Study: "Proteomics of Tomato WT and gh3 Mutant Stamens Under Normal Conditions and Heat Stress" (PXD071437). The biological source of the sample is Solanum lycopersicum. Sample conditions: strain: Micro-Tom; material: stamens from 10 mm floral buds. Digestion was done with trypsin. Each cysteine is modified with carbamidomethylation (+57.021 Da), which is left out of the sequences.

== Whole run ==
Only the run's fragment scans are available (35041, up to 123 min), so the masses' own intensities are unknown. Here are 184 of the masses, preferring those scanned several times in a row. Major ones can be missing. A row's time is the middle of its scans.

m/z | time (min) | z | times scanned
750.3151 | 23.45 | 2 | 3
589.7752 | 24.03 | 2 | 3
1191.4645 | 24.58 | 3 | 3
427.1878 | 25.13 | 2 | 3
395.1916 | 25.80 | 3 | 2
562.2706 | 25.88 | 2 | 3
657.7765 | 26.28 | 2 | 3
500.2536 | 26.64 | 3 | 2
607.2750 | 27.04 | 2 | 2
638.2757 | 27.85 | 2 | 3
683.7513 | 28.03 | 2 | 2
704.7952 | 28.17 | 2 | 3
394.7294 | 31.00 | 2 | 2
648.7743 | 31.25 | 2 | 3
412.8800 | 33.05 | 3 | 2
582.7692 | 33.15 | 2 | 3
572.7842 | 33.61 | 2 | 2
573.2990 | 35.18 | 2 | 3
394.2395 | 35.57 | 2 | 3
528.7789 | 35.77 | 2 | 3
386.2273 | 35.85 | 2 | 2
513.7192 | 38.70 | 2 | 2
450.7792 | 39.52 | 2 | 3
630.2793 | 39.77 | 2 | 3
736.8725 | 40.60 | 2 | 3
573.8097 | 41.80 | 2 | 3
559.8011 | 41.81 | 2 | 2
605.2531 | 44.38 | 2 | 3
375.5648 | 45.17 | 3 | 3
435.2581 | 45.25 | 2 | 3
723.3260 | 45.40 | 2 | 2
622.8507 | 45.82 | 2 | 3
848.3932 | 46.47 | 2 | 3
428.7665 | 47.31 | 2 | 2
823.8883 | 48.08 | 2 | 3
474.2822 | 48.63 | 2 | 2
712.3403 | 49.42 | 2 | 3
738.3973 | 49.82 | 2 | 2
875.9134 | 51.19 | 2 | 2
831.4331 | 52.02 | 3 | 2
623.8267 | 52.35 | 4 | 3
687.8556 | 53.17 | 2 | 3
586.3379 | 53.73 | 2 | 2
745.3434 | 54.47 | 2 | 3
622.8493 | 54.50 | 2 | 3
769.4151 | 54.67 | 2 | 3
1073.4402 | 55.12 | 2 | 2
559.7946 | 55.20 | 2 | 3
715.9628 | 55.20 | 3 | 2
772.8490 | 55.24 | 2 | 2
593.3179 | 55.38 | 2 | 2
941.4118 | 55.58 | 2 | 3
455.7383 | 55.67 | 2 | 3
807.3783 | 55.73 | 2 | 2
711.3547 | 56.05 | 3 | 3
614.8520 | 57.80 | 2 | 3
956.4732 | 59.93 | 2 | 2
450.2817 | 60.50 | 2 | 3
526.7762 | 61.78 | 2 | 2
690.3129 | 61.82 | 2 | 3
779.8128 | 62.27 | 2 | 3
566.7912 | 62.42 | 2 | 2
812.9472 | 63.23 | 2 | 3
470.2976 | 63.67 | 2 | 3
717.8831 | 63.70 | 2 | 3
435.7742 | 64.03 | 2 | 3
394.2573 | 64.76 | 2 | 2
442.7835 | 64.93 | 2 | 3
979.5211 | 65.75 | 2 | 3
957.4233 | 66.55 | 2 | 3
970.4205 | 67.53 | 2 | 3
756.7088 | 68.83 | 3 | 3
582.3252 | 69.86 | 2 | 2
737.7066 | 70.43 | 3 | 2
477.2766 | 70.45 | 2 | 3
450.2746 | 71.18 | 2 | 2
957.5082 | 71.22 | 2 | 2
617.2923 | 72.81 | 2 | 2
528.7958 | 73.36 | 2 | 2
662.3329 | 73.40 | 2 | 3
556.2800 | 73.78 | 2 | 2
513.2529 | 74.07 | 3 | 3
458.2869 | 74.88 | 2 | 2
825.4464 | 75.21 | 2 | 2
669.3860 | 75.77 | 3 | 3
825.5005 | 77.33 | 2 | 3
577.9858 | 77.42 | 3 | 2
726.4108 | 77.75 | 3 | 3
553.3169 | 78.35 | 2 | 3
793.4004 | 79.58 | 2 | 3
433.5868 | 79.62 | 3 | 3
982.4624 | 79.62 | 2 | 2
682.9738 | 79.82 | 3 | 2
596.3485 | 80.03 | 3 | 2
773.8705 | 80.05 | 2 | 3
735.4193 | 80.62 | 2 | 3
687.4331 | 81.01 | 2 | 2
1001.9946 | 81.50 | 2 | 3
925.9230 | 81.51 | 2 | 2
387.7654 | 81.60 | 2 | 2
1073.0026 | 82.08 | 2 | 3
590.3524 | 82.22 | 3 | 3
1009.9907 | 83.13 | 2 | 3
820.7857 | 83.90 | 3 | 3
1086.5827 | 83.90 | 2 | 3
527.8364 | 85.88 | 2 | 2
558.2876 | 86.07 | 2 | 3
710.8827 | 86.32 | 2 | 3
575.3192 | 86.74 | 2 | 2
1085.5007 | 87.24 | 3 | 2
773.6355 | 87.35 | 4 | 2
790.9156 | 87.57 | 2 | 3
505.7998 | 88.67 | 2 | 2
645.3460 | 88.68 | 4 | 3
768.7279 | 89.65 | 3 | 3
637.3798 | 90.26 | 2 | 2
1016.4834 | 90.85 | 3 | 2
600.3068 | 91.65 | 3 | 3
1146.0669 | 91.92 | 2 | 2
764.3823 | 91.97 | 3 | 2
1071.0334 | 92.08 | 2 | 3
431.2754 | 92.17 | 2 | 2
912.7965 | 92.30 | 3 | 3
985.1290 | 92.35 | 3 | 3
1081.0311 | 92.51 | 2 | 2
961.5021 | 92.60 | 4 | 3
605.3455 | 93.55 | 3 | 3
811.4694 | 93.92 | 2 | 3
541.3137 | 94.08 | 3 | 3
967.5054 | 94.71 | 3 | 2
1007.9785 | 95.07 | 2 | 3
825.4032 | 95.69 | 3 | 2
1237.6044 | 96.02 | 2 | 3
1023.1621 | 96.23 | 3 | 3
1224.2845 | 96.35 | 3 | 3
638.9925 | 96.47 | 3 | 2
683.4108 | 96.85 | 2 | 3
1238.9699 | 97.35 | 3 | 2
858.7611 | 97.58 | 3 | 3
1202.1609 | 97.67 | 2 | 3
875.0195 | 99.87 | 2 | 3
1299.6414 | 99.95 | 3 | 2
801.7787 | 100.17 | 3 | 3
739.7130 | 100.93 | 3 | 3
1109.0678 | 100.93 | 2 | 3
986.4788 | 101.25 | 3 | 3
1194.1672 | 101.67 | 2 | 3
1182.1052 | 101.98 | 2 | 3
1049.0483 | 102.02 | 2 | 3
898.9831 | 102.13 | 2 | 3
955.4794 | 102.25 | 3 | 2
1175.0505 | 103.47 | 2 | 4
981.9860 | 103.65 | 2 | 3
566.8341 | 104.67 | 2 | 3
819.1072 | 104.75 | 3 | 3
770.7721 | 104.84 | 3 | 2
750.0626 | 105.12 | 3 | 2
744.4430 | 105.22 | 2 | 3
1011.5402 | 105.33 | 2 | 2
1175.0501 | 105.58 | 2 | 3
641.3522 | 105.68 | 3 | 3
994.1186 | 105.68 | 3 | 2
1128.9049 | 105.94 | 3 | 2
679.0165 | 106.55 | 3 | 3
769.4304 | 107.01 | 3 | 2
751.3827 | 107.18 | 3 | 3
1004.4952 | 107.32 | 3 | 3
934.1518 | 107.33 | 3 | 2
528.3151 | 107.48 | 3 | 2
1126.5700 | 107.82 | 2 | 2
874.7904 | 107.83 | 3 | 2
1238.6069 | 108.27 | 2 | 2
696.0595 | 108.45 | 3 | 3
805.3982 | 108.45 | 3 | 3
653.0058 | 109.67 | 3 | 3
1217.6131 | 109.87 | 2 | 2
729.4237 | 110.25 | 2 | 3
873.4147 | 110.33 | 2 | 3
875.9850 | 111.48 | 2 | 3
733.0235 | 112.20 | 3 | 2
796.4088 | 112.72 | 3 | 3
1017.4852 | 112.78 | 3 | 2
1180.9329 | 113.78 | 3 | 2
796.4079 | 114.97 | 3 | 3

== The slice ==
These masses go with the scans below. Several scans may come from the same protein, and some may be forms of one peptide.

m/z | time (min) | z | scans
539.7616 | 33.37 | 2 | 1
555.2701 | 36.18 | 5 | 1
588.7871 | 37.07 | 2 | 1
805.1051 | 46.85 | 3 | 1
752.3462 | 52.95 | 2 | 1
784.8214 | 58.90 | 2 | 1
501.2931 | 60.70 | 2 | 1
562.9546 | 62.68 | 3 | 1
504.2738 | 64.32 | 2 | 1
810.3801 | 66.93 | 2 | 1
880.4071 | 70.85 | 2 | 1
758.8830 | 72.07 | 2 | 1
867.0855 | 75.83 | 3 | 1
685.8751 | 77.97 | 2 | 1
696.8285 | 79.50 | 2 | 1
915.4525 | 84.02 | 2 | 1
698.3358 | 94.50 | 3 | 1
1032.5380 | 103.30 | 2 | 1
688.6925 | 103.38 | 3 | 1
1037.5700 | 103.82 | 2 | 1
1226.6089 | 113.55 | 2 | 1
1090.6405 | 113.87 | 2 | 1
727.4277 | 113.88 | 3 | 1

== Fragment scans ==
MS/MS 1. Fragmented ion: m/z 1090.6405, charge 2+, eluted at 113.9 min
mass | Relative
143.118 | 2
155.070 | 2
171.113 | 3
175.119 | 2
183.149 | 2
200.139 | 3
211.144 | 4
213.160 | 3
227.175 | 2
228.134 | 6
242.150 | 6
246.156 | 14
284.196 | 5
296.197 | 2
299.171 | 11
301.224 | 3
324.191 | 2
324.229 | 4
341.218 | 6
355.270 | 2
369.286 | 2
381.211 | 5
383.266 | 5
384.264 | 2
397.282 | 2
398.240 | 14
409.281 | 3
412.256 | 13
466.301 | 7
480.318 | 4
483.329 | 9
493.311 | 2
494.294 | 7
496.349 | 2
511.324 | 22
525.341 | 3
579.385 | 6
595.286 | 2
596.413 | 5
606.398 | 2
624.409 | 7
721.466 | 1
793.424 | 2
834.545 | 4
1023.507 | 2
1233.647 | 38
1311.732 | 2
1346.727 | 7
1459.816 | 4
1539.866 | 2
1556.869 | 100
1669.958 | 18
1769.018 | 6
Fragment assignments: 175.12: y1 | 246.16: y2 | 595.29: y5 | 793.42: y7 | 1023.51: y9 | 1233.65: y11 | 1346.73: y12 | 1459.82: y13 | 1556.87: y14 | 1669.96: y15 | 1769.02: y16 | 171.11: b2 | 284.20: b3 | 412.26: b4 | 511.32: b5 | 624.41: b6 | 721.47: b7 | 834.55: b8 | 493.31: b5-H2O | 494.29: b5-NH3 | 606.40: b6-H2O | 143.12: a2 | 384.26: a4 | 483.33: a5 | 596.41: a6 | 183.15: internal LP-CO | 200.14: internal QV-CO | 211.14: internal LP | 213.16: internal VL | 227.18: internal LL | 228.13: internal QV | 242.15: internal IQ | 299.17: internal GIQ | 324.23: internal LPL | 341.22: internal IQV | 398.24: internal GIQV
First choice: LGIQVLPLLPITEVVFSDAR
Posterior probability: 99%
From: glucan endo-1,3-beta-D-glucosidase (LOC101257148, A0A3Q7FJX9)

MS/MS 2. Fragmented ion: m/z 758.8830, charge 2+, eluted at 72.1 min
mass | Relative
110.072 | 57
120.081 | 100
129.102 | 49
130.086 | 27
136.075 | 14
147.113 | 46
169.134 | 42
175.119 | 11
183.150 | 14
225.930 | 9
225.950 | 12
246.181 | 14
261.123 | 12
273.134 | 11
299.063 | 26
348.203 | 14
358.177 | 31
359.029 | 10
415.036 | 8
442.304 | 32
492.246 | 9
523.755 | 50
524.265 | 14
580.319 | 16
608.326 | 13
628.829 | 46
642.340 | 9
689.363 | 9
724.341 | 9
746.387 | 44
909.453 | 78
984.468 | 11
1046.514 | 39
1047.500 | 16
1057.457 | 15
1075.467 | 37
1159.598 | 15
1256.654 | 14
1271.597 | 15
Fragment assignments: 147.11: y1 | 246.18: y2 | 442.30: y4 | 689.36: y6 | 746.39: y7 | 909.45: y8 | 1046.51: y9 | 523.76: y9++ | 1159.60: y10 | 1256.65: y11 | 628.83: y11++ | 261.12: b2 | 358.18: b3 | 608.33: b5 | 1075.47: b9 | 1271.60: b11 | 129.10: y1-H2O | 130.09: y1-NH3 | 1057.46: b9-H2O | 348.20: internal PLH | 110.07: imm. H | 120.08: imm. F | 136.08: imm. Y
First choice: (ac)-AFPLHYGSCPVVK
Posterior probability: 99%
From: Coatomer subunit zeta (copz2, Q9MAZ6)

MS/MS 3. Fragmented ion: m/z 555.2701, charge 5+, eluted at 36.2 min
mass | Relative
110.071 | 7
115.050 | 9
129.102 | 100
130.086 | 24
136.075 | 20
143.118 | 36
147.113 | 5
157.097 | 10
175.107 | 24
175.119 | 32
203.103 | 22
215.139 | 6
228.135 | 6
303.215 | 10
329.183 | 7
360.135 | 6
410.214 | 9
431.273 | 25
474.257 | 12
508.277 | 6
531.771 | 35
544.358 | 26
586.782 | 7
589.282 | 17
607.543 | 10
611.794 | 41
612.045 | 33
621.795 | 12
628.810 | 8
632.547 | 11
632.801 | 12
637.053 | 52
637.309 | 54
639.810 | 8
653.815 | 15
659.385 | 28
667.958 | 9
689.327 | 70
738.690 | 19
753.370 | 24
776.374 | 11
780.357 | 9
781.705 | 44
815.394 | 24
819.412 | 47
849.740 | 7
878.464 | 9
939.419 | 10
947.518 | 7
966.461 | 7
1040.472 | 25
Fragment assignments: nothing assigned
First choice: none found

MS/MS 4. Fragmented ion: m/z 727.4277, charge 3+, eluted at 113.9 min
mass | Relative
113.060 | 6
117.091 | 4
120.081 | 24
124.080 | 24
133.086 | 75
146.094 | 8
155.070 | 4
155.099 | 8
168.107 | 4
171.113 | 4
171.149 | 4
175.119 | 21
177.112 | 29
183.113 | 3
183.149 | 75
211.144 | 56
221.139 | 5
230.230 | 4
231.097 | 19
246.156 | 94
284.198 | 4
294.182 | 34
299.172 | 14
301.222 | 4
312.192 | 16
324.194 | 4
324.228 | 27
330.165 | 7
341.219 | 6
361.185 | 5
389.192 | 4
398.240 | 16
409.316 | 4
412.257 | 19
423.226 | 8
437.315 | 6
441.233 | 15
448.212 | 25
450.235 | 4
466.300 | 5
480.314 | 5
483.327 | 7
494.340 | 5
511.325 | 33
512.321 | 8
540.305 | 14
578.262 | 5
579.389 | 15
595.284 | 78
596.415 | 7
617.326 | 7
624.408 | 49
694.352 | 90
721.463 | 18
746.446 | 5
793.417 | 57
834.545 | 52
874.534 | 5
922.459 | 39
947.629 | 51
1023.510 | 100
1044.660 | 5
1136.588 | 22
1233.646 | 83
The same neutral mass as scan 1, at another charge and at about the same time. Recurring here: that scan's b7, b8, y1, y2, y5, y7, y9 and y11.
Fragment assignments: 175.12: y1 | 246.16: y2 | 361.19: y3 | 448.21: y4 | 595.28: y5 | 694.35: y6 | 793.42: y7 | 922.46: y8 | 1023.51: y9 | 1136.59: y10 | 1233.65: y11 | 617.33: y11++ | 171.11: b2 | 284.20: b3 | 412.26: b4 | 511.33: b5 | 624.41: b6 | 721.46: b7 | 834.55: b8 | 947.63: b9 | 578.26: y5-NH3 | 483.33: a5 | 596.42: a6 | 183.15: internal LP-CO | 211.14: internal LP | 231.10: internal TE | 294.18: internal PIT-H2O | 299.17: internal GIQ | 312.19: internal PIT | 324.23: internal LPL | 330.17: internal TEV | 341.22: internal IQV | 398.24: internal GIQV | 437.32: internal LPLL | 441.23: internal PITE | 540.31: internal PITEV | 120.08: imm. F
First choice: LGIQVLPLLPITEVVFSDAR
Posterior probability: 99%
From: glucan endo-1,3-beta-D-glucosidase (LOC101257148, A0A3Q7FJX9)

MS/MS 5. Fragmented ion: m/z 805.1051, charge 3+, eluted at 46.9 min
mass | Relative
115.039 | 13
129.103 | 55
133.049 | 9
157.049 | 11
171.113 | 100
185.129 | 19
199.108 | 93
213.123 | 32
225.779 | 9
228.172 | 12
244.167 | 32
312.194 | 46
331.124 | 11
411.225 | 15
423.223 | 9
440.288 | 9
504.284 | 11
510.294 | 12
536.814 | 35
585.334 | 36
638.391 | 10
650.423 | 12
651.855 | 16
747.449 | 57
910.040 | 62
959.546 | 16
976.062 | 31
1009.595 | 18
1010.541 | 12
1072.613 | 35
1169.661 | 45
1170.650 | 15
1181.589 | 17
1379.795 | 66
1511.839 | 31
Fragment assignments: nothing assigned
First choice: unidentified

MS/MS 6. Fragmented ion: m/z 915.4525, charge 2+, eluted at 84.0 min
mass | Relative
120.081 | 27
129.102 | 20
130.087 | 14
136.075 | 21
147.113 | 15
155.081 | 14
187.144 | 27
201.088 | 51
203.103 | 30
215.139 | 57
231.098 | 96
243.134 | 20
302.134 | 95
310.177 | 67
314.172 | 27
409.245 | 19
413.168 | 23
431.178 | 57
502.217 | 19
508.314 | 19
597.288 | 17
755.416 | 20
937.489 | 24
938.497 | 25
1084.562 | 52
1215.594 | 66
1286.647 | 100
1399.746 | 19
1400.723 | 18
Fragment assignments: 147.11: y1 | 310.18: y2 | 409.25: y3 | 508.31: y4 | 937.49: y8 | 1084.56: y9 | 1286.65: y11 | 1399.75: y12 | 231.10: b2 | 302.13: b3 | 431.18: b4 | 129.10: y1-H2O | 130.09: y1-NH3 | 413.17: b4-H2O | 597.29: b6-H2O | 203.10: a2 | 201.09: internal EA | 215.14: internal EI-CO | 243.13: internal EI | 314.17: internal AEI | 120.08: imm. F | 136.08: imm. Y | 938.50: y8 M+1
First choice: TEAEIAMFDSNIVVYK
Posterior probability: 99%
From: Coatomer subunit zeta (copz2, Q9MAZ6)

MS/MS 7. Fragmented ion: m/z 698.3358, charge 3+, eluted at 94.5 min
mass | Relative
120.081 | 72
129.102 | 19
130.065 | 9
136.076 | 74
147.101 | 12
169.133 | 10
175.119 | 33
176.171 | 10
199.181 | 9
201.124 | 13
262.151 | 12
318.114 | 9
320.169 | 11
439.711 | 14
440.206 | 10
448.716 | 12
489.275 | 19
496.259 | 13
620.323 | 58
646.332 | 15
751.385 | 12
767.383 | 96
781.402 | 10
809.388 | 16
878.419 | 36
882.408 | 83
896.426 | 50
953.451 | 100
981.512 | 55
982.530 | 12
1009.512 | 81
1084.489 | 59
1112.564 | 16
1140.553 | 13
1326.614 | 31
Fragment assignments: 175.12: y1 | 262.15: y2 | 489.28: y4 | 620.32: y5 | 767.38: y6 | 882.41: y7 | 953.45: y8 | 1084.49: y9 | 320.17: b2 | 646.33: b5 | 809.39: b6 | 896.43: b7 | 448.72: b7++ | 1009.51: b8 | 1140.55: b9 | 1326.61: b11 | 878.42: b7-H2O | 439.71: b7-H2O++ | 440.21: b7-NH3++ | 496.26: b8-H2O++ | 781.40: a6 | 981.51: a8 | 201.12: internal SL | 318.11: internal MAD | 120.08: imm. F | 136.08: imm. Y
First choice: YRPQTYSLMADFMNLSR
Posterior probability: 99%
From: glucan endo-1,3-beta-D-glucosidase (LOC101257148, A0A3Q7FJX9)

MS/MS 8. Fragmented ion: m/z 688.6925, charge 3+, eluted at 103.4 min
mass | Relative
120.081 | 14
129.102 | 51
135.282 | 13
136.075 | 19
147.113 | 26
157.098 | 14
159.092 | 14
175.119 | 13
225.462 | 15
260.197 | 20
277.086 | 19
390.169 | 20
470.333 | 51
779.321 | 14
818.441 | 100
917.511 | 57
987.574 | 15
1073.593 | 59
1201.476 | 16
Fragment assignments: 147.11: y1 | 260.20: y2 | 818.44: y7 | 917.51: y8 | 1073.59: y10 | 779.32: b7 | 129.10: y1-H2O | 157.10: internal VG | 136.08: imm. Y | 159.09: imm. W
First choice: YNSIDGELVGVVGDSWLLK
Posterior probability: 70%
Alternative assignments: YNSIDGELVGVVGDSWILK [15%]
From: glucan endo-1,3-beta-D-glucosidase (LOC101257148, A0A3Q7FJX9)

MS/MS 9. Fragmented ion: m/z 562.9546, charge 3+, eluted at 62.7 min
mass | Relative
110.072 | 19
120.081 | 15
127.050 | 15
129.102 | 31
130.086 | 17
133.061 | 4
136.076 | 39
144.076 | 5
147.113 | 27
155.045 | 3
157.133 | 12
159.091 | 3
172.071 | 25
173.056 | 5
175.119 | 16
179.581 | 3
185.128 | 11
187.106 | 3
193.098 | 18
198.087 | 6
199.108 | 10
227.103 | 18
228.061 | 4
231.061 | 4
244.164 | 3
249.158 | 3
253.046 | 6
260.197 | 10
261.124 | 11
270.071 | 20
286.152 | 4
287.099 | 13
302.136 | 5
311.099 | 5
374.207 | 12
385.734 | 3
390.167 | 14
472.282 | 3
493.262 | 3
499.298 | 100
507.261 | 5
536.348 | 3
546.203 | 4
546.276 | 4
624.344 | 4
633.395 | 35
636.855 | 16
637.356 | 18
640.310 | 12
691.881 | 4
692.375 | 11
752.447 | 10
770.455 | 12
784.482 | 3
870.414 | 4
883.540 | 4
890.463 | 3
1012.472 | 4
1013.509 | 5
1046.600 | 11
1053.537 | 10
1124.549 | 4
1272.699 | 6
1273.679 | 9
Fragment assignments: 147.11: y1 | 260.20: y2 | 536.35: y4 | 633.40: y5 | 770.46: y6 | 385.73: y6++ | 883.54: y7 | 1046.60: y8 | 1272.70: y10 | 636.86: y10++ | 172.07: b2 | 287.10: b3 | 129.10: y1-H2O | 130.09: y1-NH3 | 691.88: y11-H2O++ | 692.38: y11-NH3++ | 155.05: b2-NH3 | 270.07: b3-NH3 | 144.08: a2 | 374.21: internal PYL | 390.17: internal PEY | 640.31: internal PEYIH | 110.07: imm. H | 136.08: imm. Y | 637.36: y10++ M+1
First choice: NGDQPEYIHPYLIK
Posterior probability: 99%
From: glucan endo-1,3-beta-D-glucosidase (LOC101257148, A0A3Q7FJX9)

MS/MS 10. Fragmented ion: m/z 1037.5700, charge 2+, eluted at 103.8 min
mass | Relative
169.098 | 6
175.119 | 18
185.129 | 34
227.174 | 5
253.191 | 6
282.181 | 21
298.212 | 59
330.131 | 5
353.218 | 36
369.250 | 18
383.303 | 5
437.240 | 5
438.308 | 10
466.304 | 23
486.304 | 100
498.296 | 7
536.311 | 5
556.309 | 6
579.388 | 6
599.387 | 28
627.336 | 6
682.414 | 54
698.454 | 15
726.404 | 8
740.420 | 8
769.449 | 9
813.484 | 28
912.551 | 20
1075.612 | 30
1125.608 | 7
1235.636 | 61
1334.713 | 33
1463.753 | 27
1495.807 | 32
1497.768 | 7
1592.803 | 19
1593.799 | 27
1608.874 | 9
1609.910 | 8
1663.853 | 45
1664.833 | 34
Fragment assignments: 175.12: y1 | 486.30: y4 | 599.39: y5 | 698.45: y6 | 813.48: y7 | 912.55: y8 | 1075.61: y9 | 1235.64: y10 | 1334.71: y11 | 1463.75: y12 | 1592.80: y13 | 1663.85: y14 | 185.13: b2 | 298.21: b3 | 740.42: b7 | 227.17: internal LI | 330.13: internal AEE | 369.25: internal ALIA | 1593.80: y13 M+1
First choice: LALIAEEVCYVDVIPTIR
Posterior probability: 99%
From: glucan endo-1,3-beta-D-glucosidase (LOC101257148, A0A3Q7FJX9)

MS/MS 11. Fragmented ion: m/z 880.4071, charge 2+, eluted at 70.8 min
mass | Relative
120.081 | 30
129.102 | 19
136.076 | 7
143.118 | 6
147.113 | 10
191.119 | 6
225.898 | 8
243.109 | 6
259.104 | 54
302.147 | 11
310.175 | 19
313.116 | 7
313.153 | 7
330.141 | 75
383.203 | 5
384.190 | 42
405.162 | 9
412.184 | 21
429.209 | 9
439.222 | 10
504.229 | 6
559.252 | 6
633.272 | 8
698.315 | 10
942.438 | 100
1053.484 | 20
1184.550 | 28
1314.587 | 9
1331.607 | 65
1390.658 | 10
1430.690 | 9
Fragment assignments: 147.11: y1 | 310.18: y2 | 439.22: y3 | 698.32: y5 | 942.44: y7 | 1184.55: y9 | 1331.61: y10 | 259.10: b3 | 330.14: b4 | 429.21: b5 | 129.10: y1-H2O | 1314.59: y10-NH3 | 313.12: b4-NH3 | 412.18: b5-NH3 | 559.25: b6-NH3 | 302.15: a4 | 243.11: internal NQ | 405.16: internal PFC | 504.23: internal PFCV | 633.27: internal PFCVE | 120.08: imm. F | 136.08: imm. Y
First choice: SGNAVFNQPFCVEYK
Posterior probability: 99%
From: glucan endo-1,3-beta-D-glucosidase (LOC101257148, A0A3Q7FJX9)

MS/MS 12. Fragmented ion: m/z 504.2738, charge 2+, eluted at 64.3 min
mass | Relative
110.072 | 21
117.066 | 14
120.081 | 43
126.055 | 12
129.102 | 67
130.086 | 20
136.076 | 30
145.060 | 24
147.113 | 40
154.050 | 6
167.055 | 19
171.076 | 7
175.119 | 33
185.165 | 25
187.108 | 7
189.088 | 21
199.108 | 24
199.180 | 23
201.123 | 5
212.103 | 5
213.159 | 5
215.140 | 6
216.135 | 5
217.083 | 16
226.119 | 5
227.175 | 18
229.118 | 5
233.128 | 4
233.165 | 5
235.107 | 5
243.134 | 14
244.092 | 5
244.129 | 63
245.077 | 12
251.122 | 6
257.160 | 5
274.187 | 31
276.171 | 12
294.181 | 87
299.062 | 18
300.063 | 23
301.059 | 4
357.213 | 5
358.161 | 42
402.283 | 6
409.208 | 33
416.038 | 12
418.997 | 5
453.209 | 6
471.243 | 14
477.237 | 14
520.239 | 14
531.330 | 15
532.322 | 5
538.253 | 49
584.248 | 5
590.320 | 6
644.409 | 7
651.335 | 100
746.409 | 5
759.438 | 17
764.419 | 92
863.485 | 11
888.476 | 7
Fragment assignments: 147.11: y1 | 294.18: y2 | 409.21: y3 | 538.25: y4 | 651.34: y5 | 764.42: y6 | 863.49: y7 | 145.06: b2 | 244.13: b3 | 357.21: b4 | 129.10: y1-H2O | 130.09: y1-NH3 | 276.17: y2-H2O | 520.24: y4-H2O | 746.41: y6-H2O | 226.12: b3-H2O | 117.07: a2 | 216.14: a3 | 185.17: internal VI-CO | 199.18: internal IL-CO | 213.16: internal VI | 215.14: internal LE-CO | 217.08: internal ED-CO | 227.18: internal IL | 243.13: internal LE | 245.08: internal ED | 358.16: internal LED | 471.24: internal ILED | 120.08: imm. F
First choice: SGVILEDFK
Posterior probability: 99%
From: glucan endo-1,3-beta-D-glucosidase (LOC101257148, A0A3Q7FJX9)

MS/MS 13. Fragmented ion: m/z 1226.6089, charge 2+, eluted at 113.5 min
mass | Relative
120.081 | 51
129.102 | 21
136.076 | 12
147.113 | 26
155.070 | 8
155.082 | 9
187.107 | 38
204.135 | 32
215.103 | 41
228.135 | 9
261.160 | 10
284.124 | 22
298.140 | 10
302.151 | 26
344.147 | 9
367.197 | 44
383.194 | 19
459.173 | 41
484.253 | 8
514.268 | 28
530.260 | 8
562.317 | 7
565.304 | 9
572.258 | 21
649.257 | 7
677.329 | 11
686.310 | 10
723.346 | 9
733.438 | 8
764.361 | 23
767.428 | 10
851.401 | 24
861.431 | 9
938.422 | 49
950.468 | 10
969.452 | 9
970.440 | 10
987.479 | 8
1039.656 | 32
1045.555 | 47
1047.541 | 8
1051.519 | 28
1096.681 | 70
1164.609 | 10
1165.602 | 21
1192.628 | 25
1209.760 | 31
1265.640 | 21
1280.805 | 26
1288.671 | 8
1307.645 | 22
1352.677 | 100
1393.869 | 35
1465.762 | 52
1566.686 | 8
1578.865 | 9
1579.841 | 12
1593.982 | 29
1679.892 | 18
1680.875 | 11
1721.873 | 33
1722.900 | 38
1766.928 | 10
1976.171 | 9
Fragment assignments: 147.11: y1 | 204.14: y2 | 367.20: y3 | 514.27: y4 | 677.33: y5 | 764.36: y6 | 851.40: y7 | 938.42: y8 | 1051.52: y9 | 1164.61: y10 | 1265.64: y11 | 1352.68: y12 | 1465.76: y13 | 1578.87: y14 | 1679.89: y15 | 1766.93: y16 | 215.10: b2 | 344.15: b3 | 459.17: b4 | 572.26: b5 | 686.31: b6 | 987.48: b9 | 129.10: y1-H2O | 969.45: b9-H2O | 970.44: b9-NH3 | 187.11: a2 | 228.14: internal LN | 120.08: imm. F | 136.08: imm. Y
First choice: DVEDLNSTLISTLLSSSYFYGK
Posterior probability: 99%
From: glucan endo-1,3-beta-D-glucosidase (LOC101257148, A0A3Q7FJX9)

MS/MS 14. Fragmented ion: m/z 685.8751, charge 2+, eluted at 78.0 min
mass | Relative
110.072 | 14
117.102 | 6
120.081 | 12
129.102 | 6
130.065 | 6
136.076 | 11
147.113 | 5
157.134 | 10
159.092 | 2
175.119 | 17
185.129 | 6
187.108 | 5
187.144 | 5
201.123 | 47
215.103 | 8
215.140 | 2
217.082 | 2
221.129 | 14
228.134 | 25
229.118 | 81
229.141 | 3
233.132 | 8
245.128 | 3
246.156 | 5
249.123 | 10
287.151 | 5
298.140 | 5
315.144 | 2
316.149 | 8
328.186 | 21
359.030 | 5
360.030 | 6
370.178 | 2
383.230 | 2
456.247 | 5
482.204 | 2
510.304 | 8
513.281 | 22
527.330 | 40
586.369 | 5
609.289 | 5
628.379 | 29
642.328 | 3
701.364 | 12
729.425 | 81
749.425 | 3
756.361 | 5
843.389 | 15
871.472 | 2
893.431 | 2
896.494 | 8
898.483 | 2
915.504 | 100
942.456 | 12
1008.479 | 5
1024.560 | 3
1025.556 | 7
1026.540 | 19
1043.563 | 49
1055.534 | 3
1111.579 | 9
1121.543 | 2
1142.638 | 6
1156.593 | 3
Fragment assignments: 175.12: y1 | 246.16: y2 | 527.33: y5 | 628.38: y6 | 729.43: y7 | 915.50: y8 | 1043.56: y9 | 1142.64: y10 | 229.12: b2 | 328.19: b3 | 456.25: b4 | 642.33: b5 | 510.30: y5-NH3 | 898.48: y8-NH3 | 1025.56: y9-H2O | 1026.54: y9-NH3 | 513.28: y9-H2O++ | 201.12: a2 | 157.13: internal AL-CO | 185.13: internal AL | 228.13: internal VQ | 287.15: internal QW-CO | 315.14: internal QW | 383.23: internal TPAL | 159.09: imm. W
First choice: DLVQWTTPALAR
Posterior probability: 99%
From: glucan endo-1,3-beta-D-glucosidase (LOC101257148, A0A3Q7FJX9)

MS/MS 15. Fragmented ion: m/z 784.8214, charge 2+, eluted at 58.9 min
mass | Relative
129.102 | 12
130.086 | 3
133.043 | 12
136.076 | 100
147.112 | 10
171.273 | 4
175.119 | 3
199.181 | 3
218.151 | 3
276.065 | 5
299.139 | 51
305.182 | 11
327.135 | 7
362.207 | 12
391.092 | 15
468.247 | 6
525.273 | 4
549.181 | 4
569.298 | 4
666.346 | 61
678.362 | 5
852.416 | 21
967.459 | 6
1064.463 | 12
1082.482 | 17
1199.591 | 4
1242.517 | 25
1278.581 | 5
Fragment assignments: 147.11: y1 | 218.15: y2 | 305.18: y3 | 468.25: y4 | 569.30: y5 | 666.35: y6 | 852.42: y7 | 967.46: y8 | 1082.48: y9 | 1242.52: y10 | 327.14: b2 | 129.10: y1-H2O | 130.09: y1-NH3 | 1064.46: y9-H2O | 299.14: a2 | 276.07: internal CD | 391.09: internal CDD | 133.04: imm. C(cam) | 136.08: imm. Y
First choice: YYCDDWPTYSAK
Posterior probability: 99%
From: Coatomer subunit zeta (copz2, Q9MAZ6)

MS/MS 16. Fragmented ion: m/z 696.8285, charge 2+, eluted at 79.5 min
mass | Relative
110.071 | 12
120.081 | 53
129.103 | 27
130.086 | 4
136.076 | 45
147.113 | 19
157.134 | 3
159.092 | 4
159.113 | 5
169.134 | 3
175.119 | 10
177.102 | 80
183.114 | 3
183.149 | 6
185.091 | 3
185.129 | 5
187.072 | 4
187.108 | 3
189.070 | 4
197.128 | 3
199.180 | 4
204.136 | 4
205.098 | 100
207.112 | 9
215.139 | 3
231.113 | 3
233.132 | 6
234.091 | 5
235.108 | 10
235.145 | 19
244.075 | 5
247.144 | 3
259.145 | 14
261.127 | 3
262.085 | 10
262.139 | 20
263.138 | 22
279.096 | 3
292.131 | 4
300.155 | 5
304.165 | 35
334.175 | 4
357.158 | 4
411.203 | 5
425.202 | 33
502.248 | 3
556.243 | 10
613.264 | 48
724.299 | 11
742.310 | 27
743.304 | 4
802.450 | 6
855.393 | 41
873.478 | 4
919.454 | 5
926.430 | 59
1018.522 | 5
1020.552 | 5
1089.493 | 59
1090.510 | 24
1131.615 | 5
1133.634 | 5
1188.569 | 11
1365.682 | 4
Fragment assignments: 147.11: y1 | 262.14: y2 | 425.20: y3 | 556.24: y4 | 613.26: y5 | 742.31: y6 | 855.39: y7 | 926.43: y8 | 1089.49: y9 | 1188.57: y10 | 205.10: b2 | 304.17: b3 | 129.10: y1-H2O | 130.09: y1-NH3 | 724.30: y6-H2O | 177.10: a2 | 157.13: internal AL-CO | 185.13: internal AL | 187.07: internal EG | 189.07: internal GM | 207.11: internal YA-CO | 235.11: internal YA | 235.15: internal VY-CO | 247.14: internal FV | 263.14: internal VY | 279.10: internal YD | 300.16: internal LEG | 334.18: internal VYA | 120.08: imm. F | 136.08: imm. Y
First choice: GFVYALEGMYDK
Posterior probability: 99%
From: glucan endo-1,3-beta-D-glucosidase (LOC101257148, A0A3Q7FJX9)

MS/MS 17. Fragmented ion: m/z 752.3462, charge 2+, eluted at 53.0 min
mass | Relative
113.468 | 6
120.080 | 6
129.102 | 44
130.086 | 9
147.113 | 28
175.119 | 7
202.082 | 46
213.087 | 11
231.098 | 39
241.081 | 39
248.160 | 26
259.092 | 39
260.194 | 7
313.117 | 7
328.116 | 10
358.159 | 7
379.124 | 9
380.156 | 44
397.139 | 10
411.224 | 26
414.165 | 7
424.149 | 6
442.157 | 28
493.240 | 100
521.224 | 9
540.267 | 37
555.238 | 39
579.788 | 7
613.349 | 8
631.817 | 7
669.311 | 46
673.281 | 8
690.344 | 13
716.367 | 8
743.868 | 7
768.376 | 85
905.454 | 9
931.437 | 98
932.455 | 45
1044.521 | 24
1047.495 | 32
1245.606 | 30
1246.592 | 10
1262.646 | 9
Fragment assignments: 147.11: y1 | 248.16: y2 | 411.22: y3 | 540.27: y4 | 669.31: y5 | 768.38: y6 | 931.44: y7 | 1044.52: y8 | 579.79: y9++ | 1245.61: y10 | 259.09: b2 | 129.10: y1-H2O | 130.09: y1-NH3 | 241.08: b2-H2O | 328.12: b3-H2O | 442.16: b4-H2O | 555.24: b5-H2O | 231.10: a2 | 202.08: internal SN | 358.16: internal VEE | 521.22: internal YVEE
First choice: EESNLYVEEYTK
Posterior probability: 99%
From: glucan endo-1,3-beta-D-glucosidase (LOC101257148, A0A3Q7FJX9)

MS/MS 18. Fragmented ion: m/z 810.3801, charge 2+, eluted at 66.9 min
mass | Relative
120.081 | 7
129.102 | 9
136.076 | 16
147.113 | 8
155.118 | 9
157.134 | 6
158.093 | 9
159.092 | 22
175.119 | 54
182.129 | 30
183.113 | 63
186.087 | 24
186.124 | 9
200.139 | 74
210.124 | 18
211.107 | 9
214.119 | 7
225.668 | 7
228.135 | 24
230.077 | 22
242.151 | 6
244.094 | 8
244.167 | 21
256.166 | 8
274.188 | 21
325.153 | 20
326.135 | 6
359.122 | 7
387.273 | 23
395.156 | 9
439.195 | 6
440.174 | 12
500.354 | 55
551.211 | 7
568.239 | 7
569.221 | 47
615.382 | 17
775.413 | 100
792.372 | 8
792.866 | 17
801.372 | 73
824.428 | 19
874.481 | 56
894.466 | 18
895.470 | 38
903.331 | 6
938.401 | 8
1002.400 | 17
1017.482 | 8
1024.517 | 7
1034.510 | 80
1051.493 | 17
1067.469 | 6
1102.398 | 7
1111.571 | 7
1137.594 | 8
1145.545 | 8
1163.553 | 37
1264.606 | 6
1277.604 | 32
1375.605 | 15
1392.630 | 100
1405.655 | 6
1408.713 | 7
Fragment assignments: 175.12: y1 | 274.19: y2 | 387.27: y3 | 500.35: y4 | 615.38: y5 | 775.41: y6 | 874.48: y7 | 1034.51: y8 | 1163.55: y9 | 1277.60: y10 | 1392.63: y11 | 228.14: b2 | 158.09: y1-NH3 | 1017.48: y8-NH3 | 1145.55: y9-H2O | 1375.61: y11-NH3 | 210.12: b2-H2O | 211.11: b2-NH3 | 325.15: b3-H2O | 326.14: b3-NH3 | 439.20: b4-H2O | 440.17: b4-NH3 | 568.24: b5-H2O | 569.22: b5-NH3 | 1102.40: b9-H2O | 200.14: a2 | 801.37: parent-H2O++ | 230.08: internal DN | 244.09: internal NE | 359.12: internal DNE
First choice: QVDNECVCDLLVR
Posterior probability: 99%
From: Bifunctional inhibitor/plant lipid transfer protein/seed storage helical domain-containing protein (LOC101258484, A0A3Q7I549)

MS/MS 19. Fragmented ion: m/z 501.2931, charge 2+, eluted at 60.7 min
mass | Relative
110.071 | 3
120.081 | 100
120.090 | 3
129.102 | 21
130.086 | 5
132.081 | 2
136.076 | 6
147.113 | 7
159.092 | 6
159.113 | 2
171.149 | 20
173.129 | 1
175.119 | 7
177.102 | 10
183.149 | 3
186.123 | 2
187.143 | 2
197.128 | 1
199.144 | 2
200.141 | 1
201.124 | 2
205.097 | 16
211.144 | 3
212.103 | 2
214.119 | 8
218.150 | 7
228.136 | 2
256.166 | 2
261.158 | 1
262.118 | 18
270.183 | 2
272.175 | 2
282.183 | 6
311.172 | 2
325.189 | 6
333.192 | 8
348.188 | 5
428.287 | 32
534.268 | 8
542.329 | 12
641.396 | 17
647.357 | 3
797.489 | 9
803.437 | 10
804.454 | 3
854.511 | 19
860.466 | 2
Fragment assignments: 147.11: y1 | 261.16: y2 | 348.19: y3 | 534.27: y4 | 647.36: y5 | 803.44: y7 | 199.14: b2 | 256.17: b3 | 129.10: y1-H2O | 130.09: y1-NH3 | 171.15: a2 | 159.09: imm. W
First choice: VVGVLWSNK
Posterior probability: 99%
From: glucan endo-1,3-beta-D-glucosidase (LOC101257148, A0A3Q7FJX9)

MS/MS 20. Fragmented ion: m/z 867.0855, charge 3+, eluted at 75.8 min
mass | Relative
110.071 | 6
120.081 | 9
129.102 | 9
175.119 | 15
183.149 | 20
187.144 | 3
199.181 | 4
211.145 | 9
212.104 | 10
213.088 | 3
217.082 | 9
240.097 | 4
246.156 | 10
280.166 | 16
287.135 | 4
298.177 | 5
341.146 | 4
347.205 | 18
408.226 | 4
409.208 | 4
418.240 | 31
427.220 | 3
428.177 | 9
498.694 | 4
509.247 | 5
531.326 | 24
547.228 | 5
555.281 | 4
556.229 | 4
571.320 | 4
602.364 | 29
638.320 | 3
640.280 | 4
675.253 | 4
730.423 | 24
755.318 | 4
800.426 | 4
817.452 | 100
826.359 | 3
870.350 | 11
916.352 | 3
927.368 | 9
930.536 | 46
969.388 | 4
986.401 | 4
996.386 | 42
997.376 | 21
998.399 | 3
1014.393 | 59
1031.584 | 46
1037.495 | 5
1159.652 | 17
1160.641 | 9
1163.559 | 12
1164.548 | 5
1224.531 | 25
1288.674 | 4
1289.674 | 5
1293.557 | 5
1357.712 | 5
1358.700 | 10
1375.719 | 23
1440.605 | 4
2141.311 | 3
Fragment assignments: 175.12: y1 | 246.16: y2 | 347.21: y3 | 418.24: y4 | 531.33: y5 | 602.36: y6 | 730.42: y7 | 817.45: y8 | 930.54: y9 | 1031.58: y10 | 1159.65: y11 | 1288.67: y12 | 1375.72: y13 | 509.25: b5 | 640.28: b6 | 755.32: b7 | 870.35: b8 | 927.37: b9 | 1014.39: b10 | 556.23: b11++ | 1224.53: b12 | 1440.61: b14 | 800.43: y8-NH3 | 571.32: y11-H2O++ | 1357.71: y13-H2O | 1358.70: y13-NH3 | 1037.50: y20-NH3++ | 996.39: b10-H2O | 997.38: b10-NH3 | 498.69: b10-H2O++ | 547.23: b11-H2O++ | 1293.56: b13-H2O | 826.36: b16-H2O++ | 986.40: a10 | 183.15: internal PI-CO | 211.15: internal PI | 217.08: internal SE | 280.17: internal SPI-H2O | 287.14: internal SQA | 298.18: internal SPI | 427.22: internal PISE | 555.28: internal PISEQ | 110.07: imm. H | 1289.67: y12 M+1
First choice: VASHNMDDGSPISEQTISQALATAR
Posterior probability: 99%
From: Coatomer subunit zeta (copz2, Q9MAZ6)

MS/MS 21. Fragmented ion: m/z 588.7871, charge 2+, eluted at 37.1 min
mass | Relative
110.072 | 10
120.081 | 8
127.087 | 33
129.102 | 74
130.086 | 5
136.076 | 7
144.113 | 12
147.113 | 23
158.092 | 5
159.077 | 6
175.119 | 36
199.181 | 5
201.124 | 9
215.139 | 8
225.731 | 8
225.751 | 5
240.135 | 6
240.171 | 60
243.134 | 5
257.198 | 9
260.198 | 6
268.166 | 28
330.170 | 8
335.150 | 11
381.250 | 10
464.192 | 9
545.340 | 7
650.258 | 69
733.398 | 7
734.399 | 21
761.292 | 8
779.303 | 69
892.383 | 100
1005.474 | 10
Fragment assignments: nothing assigned
First choice: no confident match

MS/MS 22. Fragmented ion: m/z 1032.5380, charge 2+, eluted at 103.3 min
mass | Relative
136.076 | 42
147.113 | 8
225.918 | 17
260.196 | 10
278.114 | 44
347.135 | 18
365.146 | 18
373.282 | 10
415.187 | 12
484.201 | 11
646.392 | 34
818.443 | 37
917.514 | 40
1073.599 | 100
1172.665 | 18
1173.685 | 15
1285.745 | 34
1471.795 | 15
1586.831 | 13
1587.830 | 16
Fragment assignments: 147.11: y1 | 260.20: y2 | 373.28: y3 | 646.39: y5 | 818.44: y7 | 917.51: y8 | 1073.60: y10 | 1172.67: y11 | 1285.75: y12 | 1471.80: y14 | 1586.83: y15 | 278.11: b2 | 365.15: b3 | 347.14: b3-H2O | 136.08: imm. Y | 1587.83: y15 M+1
First choice: YNSIDGELVGVVGDSWLLK
Posterior probability: 80%
Alternative assignments: YNSIDGELVGVVGDSWILK [20%]
From: glucan endo-1,3-beta-D-glucosidase (LOC101257148, A0A3Q7FJX9)

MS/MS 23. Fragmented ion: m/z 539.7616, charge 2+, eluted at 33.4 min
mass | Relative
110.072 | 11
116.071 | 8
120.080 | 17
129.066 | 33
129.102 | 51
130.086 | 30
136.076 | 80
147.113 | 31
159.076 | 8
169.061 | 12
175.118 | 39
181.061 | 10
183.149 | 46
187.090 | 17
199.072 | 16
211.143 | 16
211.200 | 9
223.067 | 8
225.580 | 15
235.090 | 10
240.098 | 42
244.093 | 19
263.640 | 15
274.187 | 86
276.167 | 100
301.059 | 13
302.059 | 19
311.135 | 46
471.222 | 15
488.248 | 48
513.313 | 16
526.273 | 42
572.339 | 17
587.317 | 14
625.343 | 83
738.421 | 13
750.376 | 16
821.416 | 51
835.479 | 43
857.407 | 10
Fragment assignments: 175.12: y1 | 276.17: y2 | 488.25: y4 | 587.32: y5 | 750.38: y6 | 821.42: y7 | 471.22: y4-NH3 | 240.10: b2-H2O | 311.14: b3-H2O | 136.08: imm. Y
First choice: EQAYVPDTR
Posterior probability: 99%
From: DYW domain-containing protein (A0A3Q7ESQ1)

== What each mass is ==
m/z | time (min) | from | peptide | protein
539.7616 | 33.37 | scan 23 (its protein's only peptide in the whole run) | EQAYVPDTR | DYW domain-containing protein (A0A3Q7ESQ1) (rests on one peptide)
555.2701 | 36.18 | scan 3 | unlabelled | -
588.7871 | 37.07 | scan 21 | unlabelled | -
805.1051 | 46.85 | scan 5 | unlabelled | -
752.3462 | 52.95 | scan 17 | EESNLYVEEYTK | glucan endo-1,3-beta-D-glucosidase (A0A3Q7FJX9)
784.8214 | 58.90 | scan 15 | YYCDDWPTYSAK | copz2
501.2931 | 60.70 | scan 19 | VVGVLWSNK | glucan endo-1,3-beta-D-glucosidase (A0A3Q7FJX9)
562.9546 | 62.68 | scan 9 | NGDQPEYIHPYLIK | glucan endo-1,3-beta-D-glucosidase (A0A3Q7FJX9)
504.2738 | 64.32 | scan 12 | SGVILEDFK | glucan endo-1,3-beta-D-glucosidase (A0A3Q7FJX9)
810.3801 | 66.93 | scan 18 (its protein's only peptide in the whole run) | QVDNECVCDLLVR | Bifunctional inhibitor/plant lipid transfer protein/seed storage helical domain-containing protein (A0A3Q7I549) (rests on one peptide)
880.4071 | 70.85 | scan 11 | SGNAVFNQPFCVEYK | glucan endo-1,3-beta-D-glucosidase (A0A3Q7FJX9)
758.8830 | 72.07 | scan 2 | (ac)-AFPLHYGSCPVVK | copz2
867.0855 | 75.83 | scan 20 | VASHNMDDGSPISEQTISQALATAR | copz2
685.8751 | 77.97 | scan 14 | DLVQWTTPALAR | glucan endo-1,3-beta-D-glucosidase (A0A3Q7FJX9)
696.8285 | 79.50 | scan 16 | GFVYALEGMYDK | glucan endo-1,3-beta-D-glucosidase (A0A3Q7FJX9)
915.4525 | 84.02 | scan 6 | TEAEIAMFDSNIVVYK | copz2
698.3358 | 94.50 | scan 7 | YRPQTYSLMADFMNLSR | glucan endo-1,3-beta-D-glucosidase (A0A3Q7FJX9)
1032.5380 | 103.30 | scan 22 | YNSIDGELVGVVGDSWLLK (I or L uncertain) | glucan endo-1,3-beta-D-glucosidase (A0A3Q7FJX9)
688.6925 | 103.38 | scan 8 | YNSIDGELVGVVGDSWLLK (I or L uncertain) | glucan endo-1,3-beta-D-glucosidase (A0A3Q7FJX9)
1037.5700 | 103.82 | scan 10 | LALIAEEVCYVDVIPTIR | glucan endo-1,3-beta-D-glucosidase (A0A3Q7FJX9)
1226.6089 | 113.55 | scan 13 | DVEDLNSTLISTLLSSSYFYGK | glucan endo-1,3-beta-D-glucosidase (A0A3Q7FJX9)
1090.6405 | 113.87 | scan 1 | LGIQVLPLLPITEVVFSDAR | glucan endo-1,3-beta-D-glucosidase (A0A3Q7FJX9)
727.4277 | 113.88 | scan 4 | LGIQVLPLLPITEVVFSDAR | glucan endo-1,3-beta-D-glucosidase (A0A3Q7FJX9)

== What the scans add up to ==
- Scans 1, 4, 7, 8, 9, 10, 11, 12, 13, 14, 16, 17, 19 and 22: 12 peptides of glucan endo-1,3-beta-D-glucosidase (LOC101257148, A0A3Q7FJX9). These scans cover residues 101-114, 276-290, 315-342, 371-392, 400-417, 492-508, 589-600, 604-612, 629-648, 652-663 and 672-683 of its 733 residues.
- Scans 2, 6, 15 and 20: 4 peptides of Coatomer subunit zeta (copz2, Q9MAZ6). These scans cover residues 2-14, 30-41, 59-74 and 150-174 of its 183 residues.